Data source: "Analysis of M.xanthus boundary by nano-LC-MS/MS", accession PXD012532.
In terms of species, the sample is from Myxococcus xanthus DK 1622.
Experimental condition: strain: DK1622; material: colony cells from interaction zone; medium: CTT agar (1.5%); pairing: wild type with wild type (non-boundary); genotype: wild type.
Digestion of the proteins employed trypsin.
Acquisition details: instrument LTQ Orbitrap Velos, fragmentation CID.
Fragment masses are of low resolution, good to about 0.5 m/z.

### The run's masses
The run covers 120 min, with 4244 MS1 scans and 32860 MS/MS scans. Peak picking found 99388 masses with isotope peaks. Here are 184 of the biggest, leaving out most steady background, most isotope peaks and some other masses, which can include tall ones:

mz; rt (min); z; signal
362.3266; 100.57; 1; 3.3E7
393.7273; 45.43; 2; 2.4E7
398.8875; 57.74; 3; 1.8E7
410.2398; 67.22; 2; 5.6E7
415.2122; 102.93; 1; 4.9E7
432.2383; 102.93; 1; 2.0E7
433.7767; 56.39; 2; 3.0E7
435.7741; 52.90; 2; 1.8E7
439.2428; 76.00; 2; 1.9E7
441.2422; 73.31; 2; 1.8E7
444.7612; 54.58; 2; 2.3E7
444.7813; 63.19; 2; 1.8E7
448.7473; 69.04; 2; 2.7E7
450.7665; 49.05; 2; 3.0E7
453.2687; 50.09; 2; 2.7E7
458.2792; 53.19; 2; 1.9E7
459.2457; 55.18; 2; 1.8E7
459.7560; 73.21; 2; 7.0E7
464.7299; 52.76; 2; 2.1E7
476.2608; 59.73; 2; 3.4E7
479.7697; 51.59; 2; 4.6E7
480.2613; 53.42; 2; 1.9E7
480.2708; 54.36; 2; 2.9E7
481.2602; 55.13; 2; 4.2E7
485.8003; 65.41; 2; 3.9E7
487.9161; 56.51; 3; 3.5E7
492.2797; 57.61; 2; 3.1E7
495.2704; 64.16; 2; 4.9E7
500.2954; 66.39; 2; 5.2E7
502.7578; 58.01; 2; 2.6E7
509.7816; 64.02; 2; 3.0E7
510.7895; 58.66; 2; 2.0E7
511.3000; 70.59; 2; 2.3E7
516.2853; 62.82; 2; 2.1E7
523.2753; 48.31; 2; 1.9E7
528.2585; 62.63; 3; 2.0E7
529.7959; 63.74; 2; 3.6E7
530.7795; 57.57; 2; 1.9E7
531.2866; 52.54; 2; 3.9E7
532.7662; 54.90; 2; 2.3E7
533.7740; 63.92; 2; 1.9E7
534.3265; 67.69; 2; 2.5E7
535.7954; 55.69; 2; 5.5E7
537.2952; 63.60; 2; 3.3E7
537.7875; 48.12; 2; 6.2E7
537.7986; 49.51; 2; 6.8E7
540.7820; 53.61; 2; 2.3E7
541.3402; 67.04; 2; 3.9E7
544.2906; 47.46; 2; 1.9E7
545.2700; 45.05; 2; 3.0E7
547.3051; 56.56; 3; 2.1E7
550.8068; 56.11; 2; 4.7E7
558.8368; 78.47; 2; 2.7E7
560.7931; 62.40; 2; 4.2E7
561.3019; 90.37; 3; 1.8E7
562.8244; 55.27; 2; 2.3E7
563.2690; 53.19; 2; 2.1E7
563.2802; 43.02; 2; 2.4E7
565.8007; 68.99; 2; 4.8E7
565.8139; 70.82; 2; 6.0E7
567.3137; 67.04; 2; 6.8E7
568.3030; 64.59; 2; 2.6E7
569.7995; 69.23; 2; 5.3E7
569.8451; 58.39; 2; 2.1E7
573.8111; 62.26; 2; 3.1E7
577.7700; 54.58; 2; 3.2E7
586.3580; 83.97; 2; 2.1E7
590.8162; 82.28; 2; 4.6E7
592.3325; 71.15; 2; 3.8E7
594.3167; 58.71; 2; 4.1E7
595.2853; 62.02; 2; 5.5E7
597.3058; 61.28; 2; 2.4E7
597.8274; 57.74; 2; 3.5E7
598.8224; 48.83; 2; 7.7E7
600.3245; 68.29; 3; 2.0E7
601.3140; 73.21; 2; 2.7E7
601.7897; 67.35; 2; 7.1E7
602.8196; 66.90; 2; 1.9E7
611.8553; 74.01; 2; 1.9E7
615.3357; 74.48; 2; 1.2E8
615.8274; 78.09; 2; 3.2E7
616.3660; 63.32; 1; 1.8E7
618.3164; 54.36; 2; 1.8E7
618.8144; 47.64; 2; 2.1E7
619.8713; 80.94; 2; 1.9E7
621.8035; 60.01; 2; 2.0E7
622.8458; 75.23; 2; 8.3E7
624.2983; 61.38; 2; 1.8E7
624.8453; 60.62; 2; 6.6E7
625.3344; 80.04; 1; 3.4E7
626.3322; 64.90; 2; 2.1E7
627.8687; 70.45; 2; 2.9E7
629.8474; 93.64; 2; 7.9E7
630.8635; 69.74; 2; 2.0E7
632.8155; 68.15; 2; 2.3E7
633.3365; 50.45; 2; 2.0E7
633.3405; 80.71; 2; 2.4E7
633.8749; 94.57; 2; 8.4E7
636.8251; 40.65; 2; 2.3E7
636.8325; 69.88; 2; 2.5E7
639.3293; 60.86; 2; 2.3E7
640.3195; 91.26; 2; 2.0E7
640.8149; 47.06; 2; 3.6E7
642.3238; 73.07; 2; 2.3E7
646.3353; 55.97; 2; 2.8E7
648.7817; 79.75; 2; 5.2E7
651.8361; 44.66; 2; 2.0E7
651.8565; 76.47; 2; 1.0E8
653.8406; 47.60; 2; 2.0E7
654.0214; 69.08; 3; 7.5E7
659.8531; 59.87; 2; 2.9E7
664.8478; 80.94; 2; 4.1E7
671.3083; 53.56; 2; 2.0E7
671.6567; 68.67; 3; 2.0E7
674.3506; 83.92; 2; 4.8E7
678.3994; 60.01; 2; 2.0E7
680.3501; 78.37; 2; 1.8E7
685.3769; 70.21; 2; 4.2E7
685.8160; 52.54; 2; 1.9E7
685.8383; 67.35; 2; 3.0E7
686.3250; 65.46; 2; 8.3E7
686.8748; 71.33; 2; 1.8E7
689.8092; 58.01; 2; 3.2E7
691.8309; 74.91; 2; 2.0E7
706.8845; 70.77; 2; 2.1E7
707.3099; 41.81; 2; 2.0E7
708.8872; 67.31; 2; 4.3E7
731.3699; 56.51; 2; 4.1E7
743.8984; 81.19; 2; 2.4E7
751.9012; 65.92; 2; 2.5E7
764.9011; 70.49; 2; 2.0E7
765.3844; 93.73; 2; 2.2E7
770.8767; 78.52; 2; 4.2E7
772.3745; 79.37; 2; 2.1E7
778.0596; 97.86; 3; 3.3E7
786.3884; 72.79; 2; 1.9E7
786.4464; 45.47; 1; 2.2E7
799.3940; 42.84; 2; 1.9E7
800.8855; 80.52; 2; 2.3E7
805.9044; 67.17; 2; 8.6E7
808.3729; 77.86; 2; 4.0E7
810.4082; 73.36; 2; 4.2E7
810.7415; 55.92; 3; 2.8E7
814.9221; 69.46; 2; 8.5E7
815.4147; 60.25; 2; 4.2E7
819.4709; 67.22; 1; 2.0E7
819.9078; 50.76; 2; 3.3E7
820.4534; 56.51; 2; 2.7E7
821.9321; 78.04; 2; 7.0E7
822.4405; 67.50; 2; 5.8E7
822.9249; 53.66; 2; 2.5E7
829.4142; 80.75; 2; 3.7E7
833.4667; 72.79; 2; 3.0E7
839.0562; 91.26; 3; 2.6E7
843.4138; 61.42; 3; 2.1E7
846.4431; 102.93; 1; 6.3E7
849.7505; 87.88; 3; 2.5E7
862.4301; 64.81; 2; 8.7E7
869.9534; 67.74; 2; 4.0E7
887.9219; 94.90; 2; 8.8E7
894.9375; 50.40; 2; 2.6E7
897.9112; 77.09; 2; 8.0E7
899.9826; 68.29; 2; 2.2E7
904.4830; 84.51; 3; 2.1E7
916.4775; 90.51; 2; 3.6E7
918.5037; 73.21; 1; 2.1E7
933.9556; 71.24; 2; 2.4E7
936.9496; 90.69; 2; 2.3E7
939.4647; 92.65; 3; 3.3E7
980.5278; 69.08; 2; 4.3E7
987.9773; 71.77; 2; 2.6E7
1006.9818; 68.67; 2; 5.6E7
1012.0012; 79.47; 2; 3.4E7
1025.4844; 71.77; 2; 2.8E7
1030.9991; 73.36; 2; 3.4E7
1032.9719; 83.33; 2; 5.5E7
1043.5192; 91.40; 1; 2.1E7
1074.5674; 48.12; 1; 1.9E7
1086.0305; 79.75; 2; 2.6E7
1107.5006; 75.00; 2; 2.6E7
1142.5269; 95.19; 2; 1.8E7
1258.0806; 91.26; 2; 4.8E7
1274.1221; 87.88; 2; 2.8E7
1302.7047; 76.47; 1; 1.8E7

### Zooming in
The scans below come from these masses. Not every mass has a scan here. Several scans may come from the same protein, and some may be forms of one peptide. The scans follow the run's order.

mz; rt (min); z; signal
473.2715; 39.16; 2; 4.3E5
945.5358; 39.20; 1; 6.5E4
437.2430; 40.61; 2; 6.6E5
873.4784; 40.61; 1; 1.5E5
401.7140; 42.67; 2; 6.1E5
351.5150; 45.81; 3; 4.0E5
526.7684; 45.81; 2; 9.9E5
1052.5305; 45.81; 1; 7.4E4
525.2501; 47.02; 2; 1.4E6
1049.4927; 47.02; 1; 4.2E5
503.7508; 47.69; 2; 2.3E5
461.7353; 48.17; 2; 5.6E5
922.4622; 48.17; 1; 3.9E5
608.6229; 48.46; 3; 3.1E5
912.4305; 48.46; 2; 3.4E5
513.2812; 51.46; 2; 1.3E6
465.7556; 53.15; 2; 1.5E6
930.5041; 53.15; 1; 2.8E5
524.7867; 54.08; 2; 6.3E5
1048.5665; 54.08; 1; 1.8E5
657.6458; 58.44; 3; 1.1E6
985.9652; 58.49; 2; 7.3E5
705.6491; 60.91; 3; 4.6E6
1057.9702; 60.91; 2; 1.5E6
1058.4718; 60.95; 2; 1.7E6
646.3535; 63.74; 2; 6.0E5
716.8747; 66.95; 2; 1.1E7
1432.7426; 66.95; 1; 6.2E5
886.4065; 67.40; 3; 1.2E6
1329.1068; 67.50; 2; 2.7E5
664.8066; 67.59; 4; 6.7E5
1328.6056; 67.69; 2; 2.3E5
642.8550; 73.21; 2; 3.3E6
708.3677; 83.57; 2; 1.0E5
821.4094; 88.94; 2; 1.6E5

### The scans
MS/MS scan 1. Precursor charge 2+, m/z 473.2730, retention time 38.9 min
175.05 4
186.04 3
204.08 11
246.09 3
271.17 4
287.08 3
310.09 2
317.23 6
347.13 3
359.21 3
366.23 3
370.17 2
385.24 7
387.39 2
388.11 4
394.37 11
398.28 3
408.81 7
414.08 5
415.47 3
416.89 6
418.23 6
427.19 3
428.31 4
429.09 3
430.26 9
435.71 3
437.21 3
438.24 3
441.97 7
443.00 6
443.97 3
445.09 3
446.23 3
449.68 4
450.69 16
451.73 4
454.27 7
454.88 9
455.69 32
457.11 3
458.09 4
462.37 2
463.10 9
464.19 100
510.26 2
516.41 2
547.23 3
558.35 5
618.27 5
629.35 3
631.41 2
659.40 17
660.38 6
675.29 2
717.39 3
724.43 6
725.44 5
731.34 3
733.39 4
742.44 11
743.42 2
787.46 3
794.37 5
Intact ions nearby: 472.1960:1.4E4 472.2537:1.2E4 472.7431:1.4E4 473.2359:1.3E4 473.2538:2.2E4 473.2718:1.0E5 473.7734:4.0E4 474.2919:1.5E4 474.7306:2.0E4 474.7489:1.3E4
Candidate peptides:
1. TGQTQLIGK | high
From: Dienelactone hydrolase family protein (MXAN_6883, Q1CX75)
Fragment annotation: {"204.08": "y2", "287.08": "b3", "317.23": "y3", "370.17": "b4-18", "388.11": "b4", "394.37": "y7^2+", "430.26": "y4", "464.19": "p-18^2+", "558.35": "y5", "629.35": "b6", "659.40": "y6", "660.38": "y6 isotope", "724.43": "b7-18", "742.44": "b7", "743.42": "b7 isotope", "787.46": "y7"}

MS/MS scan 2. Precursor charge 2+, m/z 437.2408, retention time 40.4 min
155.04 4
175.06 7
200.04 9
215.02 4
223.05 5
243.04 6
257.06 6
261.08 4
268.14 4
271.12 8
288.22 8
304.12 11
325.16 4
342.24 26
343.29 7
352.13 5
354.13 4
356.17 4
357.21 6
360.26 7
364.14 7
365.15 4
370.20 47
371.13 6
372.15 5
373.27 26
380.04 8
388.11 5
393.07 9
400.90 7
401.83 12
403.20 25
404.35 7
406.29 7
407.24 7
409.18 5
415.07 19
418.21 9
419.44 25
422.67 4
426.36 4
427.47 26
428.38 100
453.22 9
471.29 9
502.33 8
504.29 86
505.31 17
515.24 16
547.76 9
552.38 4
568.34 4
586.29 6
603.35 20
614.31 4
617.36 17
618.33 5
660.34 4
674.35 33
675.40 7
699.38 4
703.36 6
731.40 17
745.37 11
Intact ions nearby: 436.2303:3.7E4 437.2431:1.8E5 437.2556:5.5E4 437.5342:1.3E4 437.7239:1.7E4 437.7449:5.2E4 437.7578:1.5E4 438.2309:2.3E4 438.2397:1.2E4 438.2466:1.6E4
Candidate peptides:
1. AGAGLTVER | high
From: Phosphonate-binding protein (MXAN_5978, Q1CZR0)
Fragment annotation: {"175.06": "y1", "200.04": "b3", "257.06": "b4", "304.12": "y2", "352.13": "b5-18", "370.20": "b5", "371.13": "b5 isotope", "373.27": "y7^2+", "401.83": "y8^2+", "403.20": "y3", "404.35": "y3 isotope", "428.38": "p-18^2+", "453.22": "b6-18", "471.29": "b6", "504.29": "y4", "505.31": "y4 isotope", "552.38": "b7-18", "617.36": "y5", "618.33": "y5 isotope", "674.35": "y6", "675.40": "y6 isotope", "699.38": "b8", "745.37": "y7"}

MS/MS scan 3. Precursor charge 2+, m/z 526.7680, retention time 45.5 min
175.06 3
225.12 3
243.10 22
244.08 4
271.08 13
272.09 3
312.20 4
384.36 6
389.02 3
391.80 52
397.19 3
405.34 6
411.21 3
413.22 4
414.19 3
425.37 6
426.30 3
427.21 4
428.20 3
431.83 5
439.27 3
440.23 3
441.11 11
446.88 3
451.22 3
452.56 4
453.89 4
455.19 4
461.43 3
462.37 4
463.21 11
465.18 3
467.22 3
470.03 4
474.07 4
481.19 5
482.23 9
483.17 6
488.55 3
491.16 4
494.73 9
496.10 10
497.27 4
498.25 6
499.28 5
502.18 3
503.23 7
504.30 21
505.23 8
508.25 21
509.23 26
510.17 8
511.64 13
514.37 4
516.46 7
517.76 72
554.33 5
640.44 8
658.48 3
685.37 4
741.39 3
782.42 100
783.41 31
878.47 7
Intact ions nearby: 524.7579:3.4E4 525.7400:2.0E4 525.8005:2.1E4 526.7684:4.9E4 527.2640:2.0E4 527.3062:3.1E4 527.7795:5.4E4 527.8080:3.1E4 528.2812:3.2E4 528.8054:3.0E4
Candidate peptides:
1. GGGVPMEIHR | high
From: Dienelactone hydrolase family protein (MXAN_6883, Q1CX75)
Fragment annotation: {"175.06": "y1", "243.10": "a4", "271.08": "b4", "312.20": "y2", "391.80": "y6^2+", "425.37": "y3", "441.11": "y7^2+", "481.19": "b6-18", "517.76": "p-18^2+", "554.33": "y4", "685.37": "y5", "741.39": "b8", "782.42": "y6", "783.41": "y6 isotope", "878.47": "b9"}

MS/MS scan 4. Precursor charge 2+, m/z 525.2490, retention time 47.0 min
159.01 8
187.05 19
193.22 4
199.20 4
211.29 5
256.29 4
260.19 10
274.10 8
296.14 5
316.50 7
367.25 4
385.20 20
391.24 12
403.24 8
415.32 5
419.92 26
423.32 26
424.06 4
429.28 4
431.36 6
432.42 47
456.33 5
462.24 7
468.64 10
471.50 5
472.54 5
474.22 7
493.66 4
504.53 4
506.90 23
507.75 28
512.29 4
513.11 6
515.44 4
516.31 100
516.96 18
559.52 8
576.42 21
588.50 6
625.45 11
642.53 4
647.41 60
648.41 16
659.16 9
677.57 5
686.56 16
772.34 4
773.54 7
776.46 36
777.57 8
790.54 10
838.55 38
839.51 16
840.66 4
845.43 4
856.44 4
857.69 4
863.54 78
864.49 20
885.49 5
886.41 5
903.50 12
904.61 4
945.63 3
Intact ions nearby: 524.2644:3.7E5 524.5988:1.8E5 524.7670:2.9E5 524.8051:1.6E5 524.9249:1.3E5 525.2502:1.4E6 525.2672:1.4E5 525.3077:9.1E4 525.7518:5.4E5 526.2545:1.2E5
Candidate peptides:
1. DASEANAMLK | high
From: Dienelactone hydrolase family protein (MXAN_6883, Q1CX75)
Fragment annotation: {"159.01": "a2", "187.05": "b2", "256.29": "b3-18", "260.19": "y2", "274.10": "b3", "385.20": "b4-18", "391.24": "y3", "403.24": "b4", "432.42": "y8^2+", "456.33": "b5-18", "462.24": "y4", "474.22": "b5", "516.31": "p-18^2+", "576.42": "y5", "647.41": "y6", "648.41": "y6 isotope", "659.16": "b7", "772.34": "b8-18", "776.46": "y7", "777.57": "y7 isotope", "790.54": "b8", "845.43": "y8-18", "863.54": "y8", "864.49": "y8 isotope", "885.49": "b9-18", "903.50": "b9", "904.61": "b9 isotope"}

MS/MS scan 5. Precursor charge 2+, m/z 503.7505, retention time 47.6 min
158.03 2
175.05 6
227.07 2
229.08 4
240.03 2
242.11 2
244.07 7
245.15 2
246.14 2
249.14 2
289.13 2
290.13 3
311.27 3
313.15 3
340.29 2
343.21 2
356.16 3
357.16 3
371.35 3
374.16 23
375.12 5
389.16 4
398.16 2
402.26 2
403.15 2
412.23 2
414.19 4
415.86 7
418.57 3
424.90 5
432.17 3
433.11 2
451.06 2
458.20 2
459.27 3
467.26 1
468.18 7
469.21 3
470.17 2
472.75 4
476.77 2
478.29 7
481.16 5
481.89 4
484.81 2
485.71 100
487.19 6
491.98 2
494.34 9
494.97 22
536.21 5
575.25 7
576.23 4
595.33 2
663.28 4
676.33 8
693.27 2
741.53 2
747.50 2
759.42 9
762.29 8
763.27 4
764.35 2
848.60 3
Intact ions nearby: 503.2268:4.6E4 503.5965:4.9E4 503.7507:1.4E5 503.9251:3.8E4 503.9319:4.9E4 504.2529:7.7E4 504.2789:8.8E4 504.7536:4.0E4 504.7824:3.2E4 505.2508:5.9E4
Candidate peptides:
1. GTTATWVDR | high
From: Phosphonate-binding protein (MXAN_5978, Q1CZR0)
Fragment annotation: {"158.03": "y1-17", "175.05": "y1", "290.13": "y2", "313.15": "b4-18", "374.16": "y6^2+", "389.16": "y3", "414.19": "b5-18", "432.17": "b5", "494.97": "p-18^2+", "575.25": "y4", "676.33": "y5", "747.50": "y6"}

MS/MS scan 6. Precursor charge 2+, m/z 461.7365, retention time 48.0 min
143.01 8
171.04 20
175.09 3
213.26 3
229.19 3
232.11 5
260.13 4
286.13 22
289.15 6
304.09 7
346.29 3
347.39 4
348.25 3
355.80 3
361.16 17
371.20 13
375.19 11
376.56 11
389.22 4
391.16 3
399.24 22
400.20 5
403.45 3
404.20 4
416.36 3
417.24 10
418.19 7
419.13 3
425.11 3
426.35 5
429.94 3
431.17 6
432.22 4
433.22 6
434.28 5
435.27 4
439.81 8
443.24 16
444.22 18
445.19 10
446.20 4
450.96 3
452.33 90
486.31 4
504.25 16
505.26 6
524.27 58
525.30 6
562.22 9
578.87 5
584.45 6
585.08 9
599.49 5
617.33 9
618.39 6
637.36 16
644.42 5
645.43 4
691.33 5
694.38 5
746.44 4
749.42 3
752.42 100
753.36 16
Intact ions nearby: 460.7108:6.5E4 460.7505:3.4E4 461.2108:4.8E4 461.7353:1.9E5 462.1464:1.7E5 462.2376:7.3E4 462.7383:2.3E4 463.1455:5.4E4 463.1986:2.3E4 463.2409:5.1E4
Candidate peptides:
1. AVDLYEGR | high
From: Dienelactone hydrolase family protein (MXAN_6883, Q1CX75)
Fragment annotation: {"171.04": "b2", "175.09": "y1", "232.11": "y2", "286.13": "b3", "361.16": "y3", "371.20": "a4", "399.24": "b4", "400.20": "b4 isotope", "417.24": "y7-18^2+", "452.33": "p-18^2+", "524.27": "y4", "525.30": "y4 isotope", "562.22": "b5", "637.36": "y5", "691.33": "b6", "752.42": "y6", "753.36": "y6 isotope"}

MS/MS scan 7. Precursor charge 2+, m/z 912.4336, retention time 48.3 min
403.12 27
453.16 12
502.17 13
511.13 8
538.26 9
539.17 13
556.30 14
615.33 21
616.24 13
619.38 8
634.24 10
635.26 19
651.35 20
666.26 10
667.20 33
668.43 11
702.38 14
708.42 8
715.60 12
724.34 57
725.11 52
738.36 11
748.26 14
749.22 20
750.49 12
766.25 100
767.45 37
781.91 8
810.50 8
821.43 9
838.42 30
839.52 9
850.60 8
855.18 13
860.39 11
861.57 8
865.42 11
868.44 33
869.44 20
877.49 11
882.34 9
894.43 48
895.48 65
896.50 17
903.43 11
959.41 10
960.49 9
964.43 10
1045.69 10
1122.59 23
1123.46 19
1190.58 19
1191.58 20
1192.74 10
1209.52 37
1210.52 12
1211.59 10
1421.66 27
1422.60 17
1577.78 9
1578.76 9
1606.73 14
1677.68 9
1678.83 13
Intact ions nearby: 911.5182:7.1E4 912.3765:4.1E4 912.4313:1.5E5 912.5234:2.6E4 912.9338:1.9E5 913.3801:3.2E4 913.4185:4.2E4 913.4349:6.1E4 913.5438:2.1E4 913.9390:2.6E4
Candidate peptides:
1. FNDTRPEVYSPDNAAK | high
From: Dienelactone hydrolase family protein (MXAN_6883, Q1CX75)
Fragment annotation: {"403.12": "y4", "615.33": "y6", "634.24": "b5", "702.38": "y7", "724.34": "y13^2+", "781.91": "y14^2+", "860.39": "b7", "865.42": "y8", "903.43": "p-18^2+", "959.41": "b8", "964.43": "y9", "1122.59": "b9", "1123.46": "b9 isotope", "1190.58": "y11", "1191.58": "b10-18", "1192.74": "b10-18 isotope", "1209.52": "b10", "1210.52": "b10 isotope", "1421.66": "b12", "1422.60": "b12 isotope", "1578.76": "a14", "1606.73": "b14", "1677.68": "b15"}

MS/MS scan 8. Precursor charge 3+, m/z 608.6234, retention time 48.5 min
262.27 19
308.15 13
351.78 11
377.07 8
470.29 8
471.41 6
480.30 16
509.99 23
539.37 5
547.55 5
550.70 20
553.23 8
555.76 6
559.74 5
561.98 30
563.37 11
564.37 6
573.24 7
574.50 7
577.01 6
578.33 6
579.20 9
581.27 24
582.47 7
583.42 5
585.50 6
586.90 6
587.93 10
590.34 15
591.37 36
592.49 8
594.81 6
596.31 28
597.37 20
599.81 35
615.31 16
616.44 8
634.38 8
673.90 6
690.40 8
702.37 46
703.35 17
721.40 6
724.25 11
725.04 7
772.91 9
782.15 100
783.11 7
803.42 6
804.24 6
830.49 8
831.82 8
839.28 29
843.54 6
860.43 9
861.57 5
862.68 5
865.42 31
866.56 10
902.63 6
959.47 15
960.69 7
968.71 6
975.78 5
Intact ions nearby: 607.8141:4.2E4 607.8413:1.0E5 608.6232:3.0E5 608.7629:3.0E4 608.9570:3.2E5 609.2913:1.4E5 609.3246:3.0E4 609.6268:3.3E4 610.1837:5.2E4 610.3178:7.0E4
The same neutral mass as scan 7, at another charge and at about the same time. Recurring here: scan 7's b5, b7, b8, y6, y7, y8, y13^2+ and y14^2+.
Candidate peptides:
1. FNDTRPEVYSPDNAAK | high
From: Dienelactone hydrolase family protein (MXAN_6883, Q1CX75)
Fragment annotation: {"262.27": "b2", "308.15": "y6^2+", "351.78": "y7^2+", "377.07": "b3", "480.30": "b8^2+", "561.98": "b9^2+", "615.31": "y6", "616.44": "y6 isotope", "634.38": "b5", "673.90": "y12^2+", "702.37": "y7", "703.35": "y7 isotope", "724.25": "y13^2+", "772.91": "y14-18^2+", "782.15": "y14^2+", "839.28": "b15^2+ or y15^2+", "860.43": "b7", "861.57": "b7 isotope", "865.42": "y8", "866.56": "y8 isotope", "959.47": "b8"}

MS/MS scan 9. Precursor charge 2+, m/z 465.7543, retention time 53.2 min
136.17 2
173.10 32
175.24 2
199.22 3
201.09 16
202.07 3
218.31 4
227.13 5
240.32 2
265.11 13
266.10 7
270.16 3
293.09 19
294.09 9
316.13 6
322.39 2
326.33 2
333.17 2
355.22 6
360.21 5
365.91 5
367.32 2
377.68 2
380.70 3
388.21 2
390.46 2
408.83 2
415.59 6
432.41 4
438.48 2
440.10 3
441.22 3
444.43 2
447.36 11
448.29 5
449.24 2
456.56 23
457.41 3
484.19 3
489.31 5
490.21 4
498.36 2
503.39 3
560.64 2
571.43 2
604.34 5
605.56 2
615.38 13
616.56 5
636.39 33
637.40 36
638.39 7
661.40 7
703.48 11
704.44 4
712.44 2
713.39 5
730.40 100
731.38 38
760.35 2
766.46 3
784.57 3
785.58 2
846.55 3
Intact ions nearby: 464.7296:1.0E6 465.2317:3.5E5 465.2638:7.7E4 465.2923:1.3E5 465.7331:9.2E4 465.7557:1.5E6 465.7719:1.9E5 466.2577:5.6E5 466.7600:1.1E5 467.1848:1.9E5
Candidate peptides:
1. TVDFLHAK | high
From: Dienelactone hydrolase family protein (MXAN_6883, Q1CX75)
Fragment annotation: {"173.10": "a2", "201.09": "b2", "218.31": "y2", "316.13": "b3", "355.22": "y3", "456.56": "p-18^2+", "615.38": "y5", "616.56": "y5 isotope", "730.40": "y6", "731.38": "y6 isotope", "766.46": "b7-18"}

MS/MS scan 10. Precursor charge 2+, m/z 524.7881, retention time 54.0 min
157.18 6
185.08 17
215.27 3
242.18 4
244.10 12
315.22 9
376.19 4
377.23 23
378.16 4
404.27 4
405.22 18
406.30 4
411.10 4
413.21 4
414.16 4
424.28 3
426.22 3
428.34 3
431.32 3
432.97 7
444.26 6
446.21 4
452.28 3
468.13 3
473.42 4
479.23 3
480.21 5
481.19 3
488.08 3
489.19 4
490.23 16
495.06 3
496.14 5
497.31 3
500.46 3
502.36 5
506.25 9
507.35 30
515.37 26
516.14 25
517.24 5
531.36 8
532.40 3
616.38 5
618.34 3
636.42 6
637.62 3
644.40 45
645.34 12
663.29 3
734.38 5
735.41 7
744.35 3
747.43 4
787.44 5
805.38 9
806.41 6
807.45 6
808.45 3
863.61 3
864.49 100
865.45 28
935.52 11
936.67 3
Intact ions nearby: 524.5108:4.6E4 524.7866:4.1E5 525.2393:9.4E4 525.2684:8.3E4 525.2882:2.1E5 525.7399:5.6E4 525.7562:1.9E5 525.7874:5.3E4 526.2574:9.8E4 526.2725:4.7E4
Candidate peptides:
1. LAGYLSEAPK | high
From: Dienelactone hydrolase family protein (MXAN_6883, Q1CX75)
Fragment annotation: {"157.18": "a2", "185.08": "b2", "242.18": "b3", "244.10": "y2", "315.22": "y3", "377.23": "a4", "404.27": "y7^2+", "405.22": "b4", "406.30": "b4 isotope", "426.22": "y4-18", "444.26": "y4", "531.36": "y5", "532.40": "y5 isotope", "644.40": "y6", "645.34": "y6 isotope", "734.38": "b7", "787.44": "b8-18", "805.38": "b8", "864.49": "y8", "865.45": "y8 isotope", "935.52": "y9", "936.67": "y9 isotope"}

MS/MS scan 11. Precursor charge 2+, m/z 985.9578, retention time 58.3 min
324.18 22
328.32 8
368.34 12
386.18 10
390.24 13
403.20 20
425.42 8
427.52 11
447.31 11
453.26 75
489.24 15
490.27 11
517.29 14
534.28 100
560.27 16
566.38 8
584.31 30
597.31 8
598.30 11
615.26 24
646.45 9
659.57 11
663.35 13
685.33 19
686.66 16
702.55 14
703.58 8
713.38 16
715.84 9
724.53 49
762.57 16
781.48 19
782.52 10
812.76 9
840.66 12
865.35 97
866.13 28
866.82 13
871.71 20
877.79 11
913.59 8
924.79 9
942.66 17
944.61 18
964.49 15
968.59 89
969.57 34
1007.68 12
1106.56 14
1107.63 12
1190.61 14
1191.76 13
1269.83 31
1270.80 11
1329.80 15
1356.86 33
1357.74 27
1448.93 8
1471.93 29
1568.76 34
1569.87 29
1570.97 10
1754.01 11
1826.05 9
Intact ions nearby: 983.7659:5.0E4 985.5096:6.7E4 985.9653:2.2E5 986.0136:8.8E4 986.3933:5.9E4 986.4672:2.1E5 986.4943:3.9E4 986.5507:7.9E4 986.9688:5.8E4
Relative to scan 7, this peptide measures about 147.05 Da heavier. Recurring here: that scan's y4, y6, y7, y8, y9, y11 and y13^2+. Shifted by that mass: scan 7's b5 to 781.48 (b6 here), b7 to 1007.68 (b8 here), b8 to 1106.56 (b9 here), b9 to 1269.83 (b10 here), b10 to 1356.86 (b11 here).
Candidate peptides:
1. FFNDTRPEVYSPDNAAK | high
From: Dienelactone hydrolase family protein (MXAN_6883, Q1CX75)
Fragment annotation: {"386.18": "y4-17", "403.20": "y4", "597.31": "a5 or y6-18", "598.30": "y6-17", "615.26": "y6", "685.33": "y7-17", "702.55": "y7", "703.58": "y7 isotope", "724.53": "y13^2+", "781.48": "b6", "782.52": "b6 isotope", "865.35": "y8", "964.49": "y9", "1007.68": "b8", "1106.56": "b9", "1107.63": "b9 isotope", "1190.61": "y11", "1191.76": "y11 isotope", "1269.83": "b10", "1270.80": "b10 isotope", "1356.86": "b11", "1357.74": "b11 isotope", "1568.76": "b13", "1569.87": "b13 isotope", "1754.01": "b15"}

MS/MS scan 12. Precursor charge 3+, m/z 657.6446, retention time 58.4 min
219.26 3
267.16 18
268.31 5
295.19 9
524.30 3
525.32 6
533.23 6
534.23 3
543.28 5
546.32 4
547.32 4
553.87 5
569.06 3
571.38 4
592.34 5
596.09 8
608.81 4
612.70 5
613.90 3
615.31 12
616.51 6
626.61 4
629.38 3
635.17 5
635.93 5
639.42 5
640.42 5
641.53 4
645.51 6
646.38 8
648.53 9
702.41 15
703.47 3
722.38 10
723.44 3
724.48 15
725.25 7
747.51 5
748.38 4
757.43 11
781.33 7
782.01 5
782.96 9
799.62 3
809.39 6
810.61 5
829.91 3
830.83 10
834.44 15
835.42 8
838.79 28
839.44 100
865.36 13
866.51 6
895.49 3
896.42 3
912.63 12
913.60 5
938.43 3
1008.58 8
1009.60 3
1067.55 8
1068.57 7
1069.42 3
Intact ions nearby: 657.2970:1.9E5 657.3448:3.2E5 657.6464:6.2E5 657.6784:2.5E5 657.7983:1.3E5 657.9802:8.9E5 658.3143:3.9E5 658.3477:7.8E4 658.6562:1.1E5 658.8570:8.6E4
Same neutral mass as scan 11, in a different charge state and at about the same time. The peaks in common include that scan's b6, y6, y7, y8 and y13^2+.
Candidate peptides:
1. FFNDTRPEVYSPDNAAK | high
From: Dienelactone hydrolase family protein (MXAN_6883, Q1CX75)
Fragment annotation: {"267.16": "a2", "295.19": "b2", "524.30": "b4", "615.31": "y6", "702.41": "y7", "703.47": "y7 isotope", "724.48": "y13^2+", "781.33": "b6", "782.01": "y14^2+", "838.79": "y15^2+", "865.36": "y8", "866.51": "y8 isotope", "912.63": "y16^2+"}

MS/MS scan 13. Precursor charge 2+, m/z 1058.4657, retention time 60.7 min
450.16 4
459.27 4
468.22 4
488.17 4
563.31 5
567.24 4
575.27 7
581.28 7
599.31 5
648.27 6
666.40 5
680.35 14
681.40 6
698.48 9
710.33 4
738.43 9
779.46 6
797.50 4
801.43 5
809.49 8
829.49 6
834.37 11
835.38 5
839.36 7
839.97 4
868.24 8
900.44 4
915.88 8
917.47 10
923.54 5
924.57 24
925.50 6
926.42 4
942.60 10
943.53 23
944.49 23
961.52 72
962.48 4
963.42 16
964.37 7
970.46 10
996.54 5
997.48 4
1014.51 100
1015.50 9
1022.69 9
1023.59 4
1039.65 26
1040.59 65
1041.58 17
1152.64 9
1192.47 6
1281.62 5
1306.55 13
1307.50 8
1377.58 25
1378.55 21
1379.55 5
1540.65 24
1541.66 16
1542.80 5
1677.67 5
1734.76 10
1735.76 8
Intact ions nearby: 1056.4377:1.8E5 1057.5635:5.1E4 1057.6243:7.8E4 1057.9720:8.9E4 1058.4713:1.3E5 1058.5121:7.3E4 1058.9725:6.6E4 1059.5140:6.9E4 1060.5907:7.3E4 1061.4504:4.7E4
Candidate peptides:
1. APVLGHYANNDEWC[+57.0215]SPER picked at isotope +1 | fairly high
From: Dienelactone hydrolase family protein (MXAN_6883, Q1CX75)
Fragment annotation: {"488.17": "y4", "575.27": "b6", "648.27": "y5", "680.35": "y11-18^2+", "710.33": "a7", "738.43": "b7", "809.49": "b8", "834.37": "y6", "835.38": "y6 isotope", "839.36": "y13^2+", "923.54": "b9", "924.57": "y15^2+", "963.42": "y7", "964.37": "y7 isotope", "1022.69": "y17^2+", "1152.64": "b11", "1192.47": "y9", "1281.62": "b12", "1306.55": "y10", "1307.50": "y10 isotope", "1377.58": "y11", "1378.55": "y11 isotope", "1540.65": "y12", "1541.66": "y12 isotope", "1677.67": "y13", "1734.76": "y14", "1735.76": "y14 isotope"}

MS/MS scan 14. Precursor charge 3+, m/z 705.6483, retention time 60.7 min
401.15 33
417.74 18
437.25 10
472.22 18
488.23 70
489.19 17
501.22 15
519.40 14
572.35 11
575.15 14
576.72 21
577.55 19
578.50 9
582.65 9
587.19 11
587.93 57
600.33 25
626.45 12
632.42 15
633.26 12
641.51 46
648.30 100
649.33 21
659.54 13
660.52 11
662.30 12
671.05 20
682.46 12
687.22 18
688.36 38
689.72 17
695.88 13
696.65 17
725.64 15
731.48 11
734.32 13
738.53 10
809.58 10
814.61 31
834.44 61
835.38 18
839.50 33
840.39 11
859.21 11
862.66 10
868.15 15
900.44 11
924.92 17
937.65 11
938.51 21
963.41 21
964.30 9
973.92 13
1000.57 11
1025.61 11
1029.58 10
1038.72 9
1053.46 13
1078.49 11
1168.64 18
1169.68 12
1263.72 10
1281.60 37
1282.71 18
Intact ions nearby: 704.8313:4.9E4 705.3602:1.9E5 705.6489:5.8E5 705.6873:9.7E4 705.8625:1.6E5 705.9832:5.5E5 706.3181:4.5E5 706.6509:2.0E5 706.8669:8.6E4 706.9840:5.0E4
Candidate peptides:
1. APVLGHYANNDEWC[+57.0215]SPER | high
From: Dienelactone hydrolase family protein (MXAN_6883, Q1CX75)
Fragment annotation: {"401.15": "y3", "417.74": "y6^2+", "488.23": "y4", "489.19": "y4 isotope", "519.40": "b10^2+", "576.72": "b11^2+", "587.93": "y9-18^2+", "632.42": "b12-18^2+", "641.51": "b12^2+", "648.30": "y5", "649.33": "y5 isotope", "734.32": "b13^2+", "738.53": "b7", "809.58": "b8", "814.61": "b14^2+", "834.44": "y6", "835.38": "y6 isotope", "839.50": "y13^2+", "868.15": "y14^2+", "963.41": "y7", "964.30": "y7 isotope", "973.92": "y16^2+", "1078.49": "y8", "1281.60": "b12", "1282.71": "b12 isotope"}

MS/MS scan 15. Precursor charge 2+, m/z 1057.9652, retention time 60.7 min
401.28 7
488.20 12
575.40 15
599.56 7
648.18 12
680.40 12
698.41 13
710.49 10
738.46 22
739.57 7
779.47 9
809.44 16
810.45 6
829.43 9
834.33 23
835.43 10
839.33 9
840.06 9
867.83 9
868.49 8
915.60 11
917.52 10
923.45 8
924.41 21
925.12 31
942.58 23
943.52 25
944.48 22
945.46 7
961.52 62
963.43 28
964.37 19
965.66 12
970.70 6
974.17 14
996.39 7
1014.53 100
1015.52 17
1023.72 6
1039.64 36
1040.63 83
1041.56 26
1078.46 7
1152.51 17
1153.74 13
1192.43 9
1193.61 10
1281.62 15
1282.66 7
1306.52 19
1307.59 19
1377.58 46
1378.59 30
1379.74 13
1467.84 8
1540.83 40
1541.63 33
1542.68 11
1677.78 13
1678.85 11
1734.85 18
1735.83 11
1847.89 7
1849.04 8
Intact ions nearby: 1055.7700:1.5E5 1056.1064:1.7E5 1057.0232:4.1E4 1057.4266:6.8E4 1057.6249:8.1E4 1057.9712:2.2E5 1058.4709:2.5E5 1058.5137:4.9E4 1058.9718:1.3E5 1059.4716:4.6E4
The same neutral mass as scan 14, at another charge and at about the same time. The peaks in common include that scan's y4, y5, y6, y7, y8, y13^2+, y14^2+ and y16^2+.
Candidate peptides:
1. APVLGHYANNDEWC[+57.0215]SPER | high
From: Dienelactone hydrolase family protein (MXAN_6883, Q1CX75)
Fragment annotation: {"401.28": "y3", "488.20": "y4", "575.40": "b6", "648.18": "y5", "680.40": "y11-18^2+", "710.49": "a7", "738.46": "b7", "739.57": "b7 isotope", "809.44": "b8", "810.45": "b8 isotope", "834.33": "y6", "835.43": "y6 isotope", "839.33": "y13^2+", "867.83": "y14^2+", "915.60": "y15-18^2+", "923.45": "b9", "924.41": "y15^2+", "963.43": "y7", "964.37": "y7 isotope", "974.17": "y16^2+", "1078.46": "y8", "1152.51": "b11", "1192.43": "y9", "1281.62": "b12", "1282.66": "b12 isotope", "1306.52": "y10", "1377.58": "y11", "1378.59": "y11 isotope", "1467.84": "b13", "1540.83": "y12", "1677.78": "y13", "1678.85": "y13 isotope", "1734.85": "y14", "1735.83": "y14 isotope", "1847.89": "y15", "1849.04": "y15 isotope"}

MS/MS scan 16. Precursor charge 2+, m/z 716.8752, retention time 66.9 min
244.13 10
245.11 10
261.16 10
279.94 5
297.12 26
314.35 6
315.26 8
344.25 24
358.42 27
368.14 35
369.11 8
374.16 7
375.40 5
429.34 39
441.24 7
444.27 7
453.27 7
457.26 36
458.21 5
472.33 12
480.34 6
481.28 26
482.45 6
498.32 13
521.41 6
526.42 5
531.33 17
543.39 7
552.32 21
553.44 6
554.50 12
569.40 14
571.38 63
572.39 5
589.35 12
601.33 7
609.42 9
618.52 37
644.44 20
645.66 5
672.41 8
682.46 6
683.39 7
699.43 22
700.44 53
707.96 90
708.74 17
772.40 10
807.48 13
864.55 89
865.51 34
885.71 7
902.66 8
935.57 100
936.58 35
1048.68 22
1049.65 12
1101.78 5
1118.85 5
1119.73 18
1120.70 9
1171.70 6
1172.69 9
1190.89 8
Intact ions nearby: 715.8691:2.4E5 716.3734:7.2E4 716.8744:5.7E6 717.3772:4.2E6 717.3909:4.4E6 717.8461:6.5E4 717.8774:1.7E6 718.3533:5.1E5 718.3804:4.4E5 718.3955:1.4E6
Relative to scan 10, the neutral mass is about 384.17 Da heavier. Shared peaks include scan 10's y2, y3, y4, y5, y6, y8 and y9. Shifted by that mass: that scan's b2 to 569.40 (b6 here).
Candidate peptides:
1. QGQALAGYLSEAPK | high
From: Dienelactone hydrolase family protein (MXAN_6883, Q1CX75)
Fragment annotation: {"244.13": "y2", "297.12": "b3-17", "314.35": "b3", "315.26": "y3", "368.14": "b4-17", "369.11": "b4-17 isotope", "444.27": "y4", "480.34": "b5-18", "481.28": "b5-17", "482.45": "b5-17 isotope", "498.32": "b5", "531.33": "y5", "552.32": "b6-17", "553.44": "b6-17 isotope", "569.40": "b6", "609.42": "b7-17", "644.44": "y6", "707.96": "p-18^2+", "772.40": "b8-17", "807.48": "y7", "864.55": "y8", "865.51": "y8 isotope", "902.66": "b9", "935.57": "y9", "936.58": "y9 isotope", "1048.68": "y10", "1049.65": "y10 isotope", "1119.73": "y11", "1120.70": "y11 isotope", "1171.70": "b12-18", "1172.69": "b12-17"}

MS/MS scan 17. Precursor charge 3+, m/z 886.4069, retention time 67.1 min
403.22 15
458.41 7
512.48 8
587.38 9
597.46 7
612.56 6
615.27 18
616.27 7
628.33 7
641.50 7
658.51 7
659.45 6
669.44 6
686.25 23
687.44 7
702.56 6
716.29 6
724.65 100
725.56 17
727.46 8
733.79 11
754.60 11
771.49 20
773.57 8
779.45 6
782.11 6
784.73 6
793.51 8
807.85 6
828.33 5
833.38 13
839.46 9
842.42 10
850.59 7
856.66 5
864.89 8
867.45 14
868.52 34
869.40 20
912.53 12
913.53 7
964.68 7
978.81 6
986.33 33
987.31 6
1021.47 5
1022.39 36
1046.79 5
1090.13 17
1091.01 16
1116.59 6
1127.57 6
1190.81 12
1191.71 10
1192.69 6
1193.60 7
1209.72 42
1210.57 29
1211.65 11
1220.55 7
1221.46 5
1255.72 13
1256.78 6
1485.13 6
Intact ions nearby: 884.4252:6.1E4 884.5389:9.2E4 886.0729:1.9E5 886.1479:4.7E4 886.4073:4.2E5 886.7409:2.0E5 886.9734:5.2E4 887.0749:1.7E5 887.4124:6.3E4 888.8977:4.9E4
Candidate peptides:
1. YDAQHAFFNDTRPEVYSPDNAAK picked at isotope +1 | medium
2. YDAQHAFFN[+0.9840]DTRPEVYSPDNAAK | very low
Deamidation and a 13C precursor both add about 1 Da.
From: Dienelactone hydrolase family protein (MXAN_6883, Q1CX75), if the peptide is right
Fragment annotation (first sequence): {"403.22": "y4", "615.27": "y6 or b5", "686.25": "b6", "687.44": "b6 isotope", "724.65": "y13^2+", "727.46": "y19^3+", "733.79": "b12^2+", "773.57": "b13-18^2+ or y14-17^2+", "782.11": "y14^2+", "793.51": "y21^3+", "833.38": "b7", "912.53": "y16^2+", "964.68": "y9", "986.33": "y17^2+", "1090.13": "y19^2+", "1127.57": "b19^2+", "1190.81": "y11", "1191.71": "y11 isotope", "1209.72": "b10", "1210.57": "b10 isotope", "1255.72": "b22^2+"}

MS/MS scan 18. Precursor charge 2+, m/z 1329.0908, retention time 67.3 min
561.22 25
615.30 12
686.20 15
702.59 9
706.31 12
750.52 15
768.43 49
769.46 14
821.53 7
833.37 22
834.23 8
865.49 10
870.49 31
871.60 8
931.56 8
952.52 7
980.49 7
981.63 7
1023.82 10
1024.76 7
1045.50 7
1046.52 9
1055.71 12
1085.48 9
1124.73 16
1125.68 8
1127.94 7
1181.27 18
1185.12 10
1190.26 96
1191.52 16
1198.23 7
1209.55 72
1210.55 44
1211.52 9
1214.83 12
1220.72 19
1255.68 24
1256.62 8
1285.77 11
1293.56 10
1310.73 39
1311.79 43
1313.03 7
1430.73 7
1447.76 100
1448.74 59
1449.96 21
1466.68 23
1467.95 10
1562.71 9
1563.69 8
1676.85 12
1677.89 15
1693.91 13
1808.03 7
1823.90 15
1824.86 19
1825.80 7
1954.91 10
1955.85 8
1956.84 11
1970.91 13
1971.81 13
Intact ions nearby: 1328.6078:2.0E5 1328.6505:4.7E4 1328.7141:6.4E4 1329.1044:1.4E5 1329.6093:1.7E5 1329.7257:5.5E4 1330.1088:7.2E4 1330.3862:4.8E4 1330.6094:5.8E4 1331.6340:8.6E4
Candidate peptides: unknown

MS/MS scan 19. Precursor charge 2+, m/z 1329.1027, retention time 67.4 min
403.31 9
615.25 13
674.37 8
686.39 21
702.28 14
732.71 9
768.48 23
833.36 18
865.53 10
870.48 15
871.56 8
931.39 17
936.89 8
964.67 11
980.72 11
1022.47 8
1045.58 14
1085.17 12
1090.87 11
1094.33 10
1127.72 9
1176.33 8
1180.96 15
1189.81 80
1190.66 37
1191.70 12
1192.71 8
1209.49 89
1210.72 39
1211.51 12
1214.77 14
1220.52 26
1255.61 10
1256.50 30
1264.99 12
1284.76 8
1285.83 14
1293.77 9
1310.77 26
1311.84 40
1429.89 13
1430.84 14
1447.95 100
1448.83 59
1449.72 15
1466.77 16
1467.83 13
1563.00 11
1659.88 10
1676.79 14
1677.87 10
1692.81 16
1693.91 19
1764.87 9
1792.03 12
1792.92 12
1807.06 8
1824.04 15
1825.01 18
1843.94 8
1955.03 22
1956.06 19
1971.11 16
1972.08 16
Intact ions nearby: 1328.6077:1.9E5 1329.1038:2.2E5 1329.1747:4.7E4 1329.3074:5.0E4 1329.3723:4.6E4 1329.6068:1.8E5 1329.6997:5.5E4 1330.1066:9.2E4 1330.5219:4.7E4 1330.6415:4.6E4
Candidate peptides:
1. YDAQHAFFNDTRPEVYSPDNAAK picked at isotope +1 | medium
2. YDAQHAFFNDTR[+0.9840]PEVYSPDNAAK | very low
From: Dienelactone hydrolase family protein (MXAN_6883, Q1CX75)
Fragment annotation (first sequence): {"403.31": "y4", "615.25": "b5 or y6", "686.39": "b6", "702.28": "y7", "833.36": "b7", "865.53": "y8", "964.67": "y9", "980.72": "b8", "1127.72": "b19^2+", "1189.81": "y21^2+", "1190.66": "y11", "1209.49": "b10", "1293.77": "b11-17", "1310.77": "b11", "1429.89": "y13-18", "1430.84": "y13-17", "1447.95": "y13", "1448.83": "y13 isotope", "1466.77": "b12", "1467.83": "b12 isotope", "1563.00": "y14", "1659.88": "y15-17", "1676.79": "y15", "1677.87": "y15 isotope", "1692.81": "b14", "1693.91": "b14 isotope", "1792.03": "b15", "1792.92": "b15 isotope", "1824.04": "y16", "1825.01": "y16 isotope", "1955.03": "b16", "1956.06": "b16 isotope", "1971.11": "y17", "1972.08": "y17 isotope"}

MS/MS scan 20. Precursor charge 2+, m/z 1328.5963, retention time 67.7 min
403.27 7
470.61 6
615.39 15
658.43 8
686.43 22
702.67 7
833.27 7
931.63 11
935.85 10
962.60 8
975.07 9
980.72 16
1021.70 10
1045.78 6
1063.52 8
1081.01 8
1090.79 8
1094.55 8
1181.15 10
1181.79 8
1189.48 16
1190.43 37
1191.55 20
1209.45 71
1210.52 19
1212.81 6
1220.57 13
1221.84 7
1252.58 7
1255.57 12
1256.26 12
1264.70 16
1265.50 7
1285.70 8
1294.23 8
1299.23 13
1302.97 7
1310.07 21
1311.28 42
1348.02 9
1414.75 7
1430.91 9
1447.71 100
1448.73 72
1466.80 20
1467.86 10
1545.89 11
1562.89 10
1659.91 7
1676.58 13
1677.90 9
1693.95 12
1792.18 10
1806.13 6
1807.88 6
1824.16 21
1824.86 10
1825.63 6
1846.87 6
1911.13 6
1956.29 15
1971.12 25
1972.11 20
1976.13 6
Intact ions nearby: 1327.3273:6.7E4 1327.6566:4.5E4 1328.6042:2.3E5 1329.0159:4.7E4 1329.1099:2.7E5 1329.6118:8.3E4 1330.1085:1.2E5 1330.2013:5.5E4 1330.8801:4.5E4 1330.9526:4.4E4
Compared with scan 12, this peptide measures about 685.27 Da heavier. Recurring here: that scan's y7. Moved by the same mass: scan 12's b2 to 980.72 (b8 here), b4 to 1209.45 (b10 here), b6 to 1466.80 (b12 here).
Candidate peptides:
1. YDAQHAFFNDTRPEVYSPDNAAK | fairly high
From: Dienelactone hydrolase family protein (MXAN_6883, Q1CX75)
Fragment annotation: {"403.27": "y4", "615.39": "b5 or y6", "658.43": "a6", "686.43": "b6", "702.67": "y7", "833.27": "b7", "962.60": "b8-18", "980.72": "b8", "1021.70": "y18^2+ or b17^2+", "1081.01": "y19-18^2+", "1094.55": "b9", "1181.79": "a10", "1190.43": "y11", "1209.45": "b10", "1210.52": "b10 isotope", "1255.57": "b22^2+", "1430.91": "y13-17", "1447.71": "y13", "1448.73": "y13 isotope", "1466.80": "b12", "1467.86": "b12 isotope", "1545.89": "b13-18 or y14-17", "1562.89": "y14", "1659.91": "y15-17", "1806.13": "y16-18", "1824.16": "y16", "1971.12": "y17", "1972.11": "y17 isotope"}

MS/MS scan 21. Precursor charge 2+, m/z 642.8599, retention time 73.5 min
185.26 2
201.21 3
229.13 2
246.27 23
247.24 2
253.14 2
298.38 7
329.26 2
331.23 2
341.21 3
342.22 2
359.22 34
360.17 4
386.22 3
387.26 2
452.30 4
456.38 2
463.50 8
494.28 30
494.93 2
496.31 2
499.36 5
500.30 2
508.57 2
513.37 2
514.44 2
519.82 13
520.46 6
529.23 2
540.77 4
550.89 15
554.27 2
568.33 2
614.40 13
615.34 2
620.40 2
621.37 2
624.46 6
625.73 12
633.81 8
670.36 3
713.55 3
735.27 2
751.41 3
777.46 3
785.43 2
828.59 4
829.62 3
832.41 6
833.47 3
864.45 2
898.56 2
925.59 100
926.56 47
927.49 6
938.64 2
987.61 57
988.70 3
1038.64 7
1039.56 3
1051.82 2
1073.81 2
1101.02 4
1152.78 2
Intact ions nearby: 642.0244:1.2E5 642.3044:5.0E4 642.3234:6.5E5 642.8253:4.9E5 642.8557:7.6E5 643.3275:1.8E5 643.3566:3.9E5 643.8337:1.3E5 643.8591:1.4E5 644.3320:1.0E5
Candidate peptides: no reliable match

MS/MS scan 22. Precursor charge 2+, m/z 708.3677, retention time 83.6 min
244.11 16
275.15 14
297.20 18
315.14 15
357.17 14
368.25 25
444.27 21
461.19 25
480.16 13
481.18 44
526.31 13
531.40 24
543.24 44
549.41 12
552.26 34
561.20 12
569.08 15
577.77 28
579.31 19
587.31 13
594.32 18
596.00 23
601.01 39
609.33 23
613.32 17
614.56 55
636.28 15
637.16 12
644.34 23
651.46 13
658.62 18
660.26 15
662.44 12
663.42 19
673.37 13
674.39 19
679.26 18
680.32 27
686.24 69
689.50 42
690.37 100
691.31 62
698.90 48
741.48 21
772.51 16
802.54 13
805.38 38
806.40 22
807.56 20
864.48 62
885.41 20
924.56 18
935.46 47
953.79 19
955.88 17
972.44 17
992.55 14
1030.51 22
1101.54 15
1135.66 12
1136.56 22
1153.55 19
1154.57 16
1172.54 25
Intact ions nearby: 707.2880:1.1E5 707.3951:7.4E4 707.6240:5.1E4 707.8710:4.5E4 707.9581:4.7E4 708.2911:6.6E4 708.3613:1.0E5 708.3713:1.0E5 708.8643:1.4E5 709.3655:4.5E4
Relative to scan 16, this peptide measures about 17.01 Da lighter. Recurring here: that scan's y2, y3, y4, y5, y6, y8 and y9. Moved by the same mass: that scan's b5 to 481.18, b6 to 552.26, b9 to 885.41.
Candidate peptides:
1. [-17.0265]-QGQALAGYLSEAPK | fairly high
From: Dienelactone hydrolase family protein (MXAN_6883, Q1CX75)
Fragment annotation: {"244.11": "y2", "297.20": "b3 or y3-18", "315.14": "y3", "368.25": "b4", "444.27": "y4", "481.18": "b5", "531.40": "y5", "552.26": "b6", "609.33": "b7", "644.34": "y6", "698.90": "p-18^2+", "864.48": "y8", "885.41": "b9", "935.46": "y9", "972.44": "b10", "1030.51": "y10-18", "1101.54": "b11", "1172.54": "b12"}

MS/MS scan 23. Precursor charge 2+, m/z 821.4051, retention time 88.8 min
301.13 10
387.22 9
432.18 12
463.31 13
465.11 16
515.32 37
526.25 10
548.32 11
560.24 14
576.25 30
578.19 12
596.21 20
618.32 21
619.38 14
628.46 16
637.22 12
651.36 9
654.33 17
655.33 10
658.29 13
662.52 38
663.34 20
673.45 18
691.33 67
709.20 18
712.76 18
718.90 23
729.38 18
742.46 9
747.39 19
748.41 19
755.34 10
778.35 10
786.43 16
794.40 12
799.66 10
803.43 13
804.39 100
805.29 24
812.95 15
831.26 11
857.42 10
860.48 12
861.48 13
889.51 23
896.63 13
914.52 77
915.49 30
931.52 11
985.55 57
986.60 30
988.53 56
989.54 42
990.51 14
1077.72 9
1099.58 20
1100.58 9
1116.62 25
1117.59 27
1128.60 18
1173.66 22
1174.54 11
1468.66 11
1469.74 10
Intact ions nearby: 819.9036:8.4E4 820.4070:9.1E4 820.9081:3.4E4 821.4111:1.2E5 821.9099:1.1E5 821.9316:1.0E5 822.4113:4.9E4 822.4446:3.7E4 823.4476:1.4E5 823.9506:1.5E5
Candidate peptides:
1. FAGSYQGALESVLDGK | high
From: Phosphonate-binding protein (MXAN_5978, Q1CZR0)
Fragment annotation: {"301.13": "y3-18", "432.18": "y4", "526.25": "b5", "618.32": "y6", "637.22": "b6-17", "654.33": "b6", "729.38": "y7-18", "747.39": "y7", "860.48": "y8", "914.52": "y9-17", "915.49": "y9-17 isotope", "931.52": "y9", "988.53": "y10", "989.54": "y10 isotope", "1099.58": "y11-17", "1100.58": "y11-17 isotope", "1116.62": "y11"}

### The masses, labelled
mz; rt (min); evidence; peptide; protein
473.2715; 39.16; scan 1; TGQTQLIGK; Dienelactone hydrolase family protein (Q1CX75)
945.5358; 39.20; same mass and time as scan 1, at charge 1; TGQTQLIGK; Dienelactone hydrolase family protein (Q1CX75)
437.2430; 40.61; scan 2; AGAGLTVER; Phosphonate-binding protein (Q1CZR0)
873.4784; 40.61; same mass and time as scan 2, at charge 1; AGAGLTVER; Phosphonate-binding protein (Q1CZR0)
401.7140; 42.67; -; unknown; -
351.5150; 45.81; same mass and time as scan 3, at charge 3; GGGVPMEIHR; Dienelactone hydrolase family protein (Q1CX75)
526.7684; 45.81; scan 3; GGGVPMEIHR; Dienelactone hydrolase family protein (Q1CX75)
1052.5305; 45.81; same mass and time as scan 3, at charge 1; GGGVPMEIHR; Dienelactone hydrolase family protein (Q1CX75)
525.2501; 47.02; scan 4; DASEANAMLK; Dienelactone hydrolase family protein (Q1CX75)
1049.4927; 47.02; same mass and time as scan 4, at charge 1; DASEANAMLK; Dienelactone hydrolase family protein (Q1CX75)
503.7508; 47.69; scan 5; GTTATWVDR; Phosphonate-binding protein (Q1CZR0)
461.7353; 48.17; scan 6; AVDLYEGR; Dienelactone hydrolase family protein (Q1CX75)
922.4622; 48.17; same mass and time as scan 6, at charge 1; AVDLYEGR; Dienelactone hydrolase family protein (Q1CX75)
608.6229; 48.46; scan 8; FNDTRPEVYSPDNAAK; Dienelactone hydrolase family protein (Q1CX75)
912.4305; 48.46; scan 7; FNDTRPEVYSPDNAAK; Dienelactone hydrolase family protein (Q1CX75)
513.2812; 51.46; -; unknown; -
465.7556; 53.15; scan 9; TVDFLHAK; Dienelactone hydrolase family protein (Q1CX75)
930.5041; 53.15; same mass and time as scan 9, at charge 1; TVDFLHAK; Dienelactone hydrolase family protein (Q1CX75)
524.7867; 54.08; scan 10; LAGYLSEAPK; Dienelactone hydrolase family protein (Q1CX75)
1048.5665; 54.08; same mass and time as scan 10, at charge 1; LAGYLSEAPK; Dienelactone hydrolase family protein (Q1CX75)
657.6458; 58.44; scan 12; FFNDTRPEVYSPDNAAK; Dienelactone hydrolase family protein (Q1CX75)
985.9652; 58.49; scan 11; FFNDTRPEVYSPDNAAK; Dienelactone hydrolase family protein (Q1CX75)
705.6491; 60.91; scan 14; APVLGHYANNDEWC[+57.0215]SPER; Dienelactone hydrolase family protein (Q1CX75)
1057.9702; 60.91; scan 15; APVLGHYANNDEWC[+57.0215]SPER; Dienelactone hydrolase family protein (Q1CX75)
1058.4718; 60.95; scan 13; APVLGHYANNDEWC[+57.0215]SPER picked at isotope +1; Dienelactone hydrolase family protein (Q1CX75)
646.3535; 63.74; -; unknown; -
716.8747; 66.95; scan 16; QGQALAGYLSEAPK; Dienelactone hydrolase family protein (Q1CX75)
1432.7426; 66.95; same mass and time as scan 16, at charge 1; QGQALAGYLSEAPK; Dienelactone hydrolase family protein (Q1CX75)
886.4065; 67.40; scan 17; YDAQHAFFNDTRPEVYSPDNAAK picked at isotope +1 (uncertain); Dienelactone hydrolase family protein (Q1CX75), if the peptide is right
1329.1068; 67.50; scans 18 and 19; YDAQHAFFNDTRPEVYSPDNAAK picked at isotope +1 (modification uncertain); Dienelactone hydrolase family protein (Q1CX75)
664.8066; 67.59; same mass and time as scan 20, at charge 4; YDAQHAFFNDTRPEVYSPDNAAK; Dienelactone hydrolase family protein (Q1CX75)
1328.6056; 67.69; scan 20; YDAQHAFFNDTRPEVYSPDNAAK; Dienelactone hydrolase family protein (Q1CX75)
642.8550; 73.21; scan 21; unknown; -
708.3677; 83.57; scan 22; [-17.0265]-QGQALAGYLSEAPK; Dienelactone hydrolase family protein (Q1CX75)
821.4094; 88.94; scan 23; FAGSYQGALESVLDGK; Phosphonate-binding protein (Q1CZR0)

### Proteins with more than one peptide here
- Scans 1, 3, 4, 6, 7, 8, 9, 10, 11, 12, 13, 14, 15, 16, 19, 20 and 22: 11 peptides of Dienelactone hydrolase family protein (MXAN_6883, Q1CX75). These scans cover residues 2-24, 60-67, 71-80, 151-168, 178-210 and 215-222 of its 224 residues. Scan 17 may belong here too.
- Scans 2, 5 and 23: 3 peptides of Phosphonate-binding protein (MXAN_5978, Q1CZR0). These scans cover residues 105-113, 116-124 and 153-168 of its 274 residues.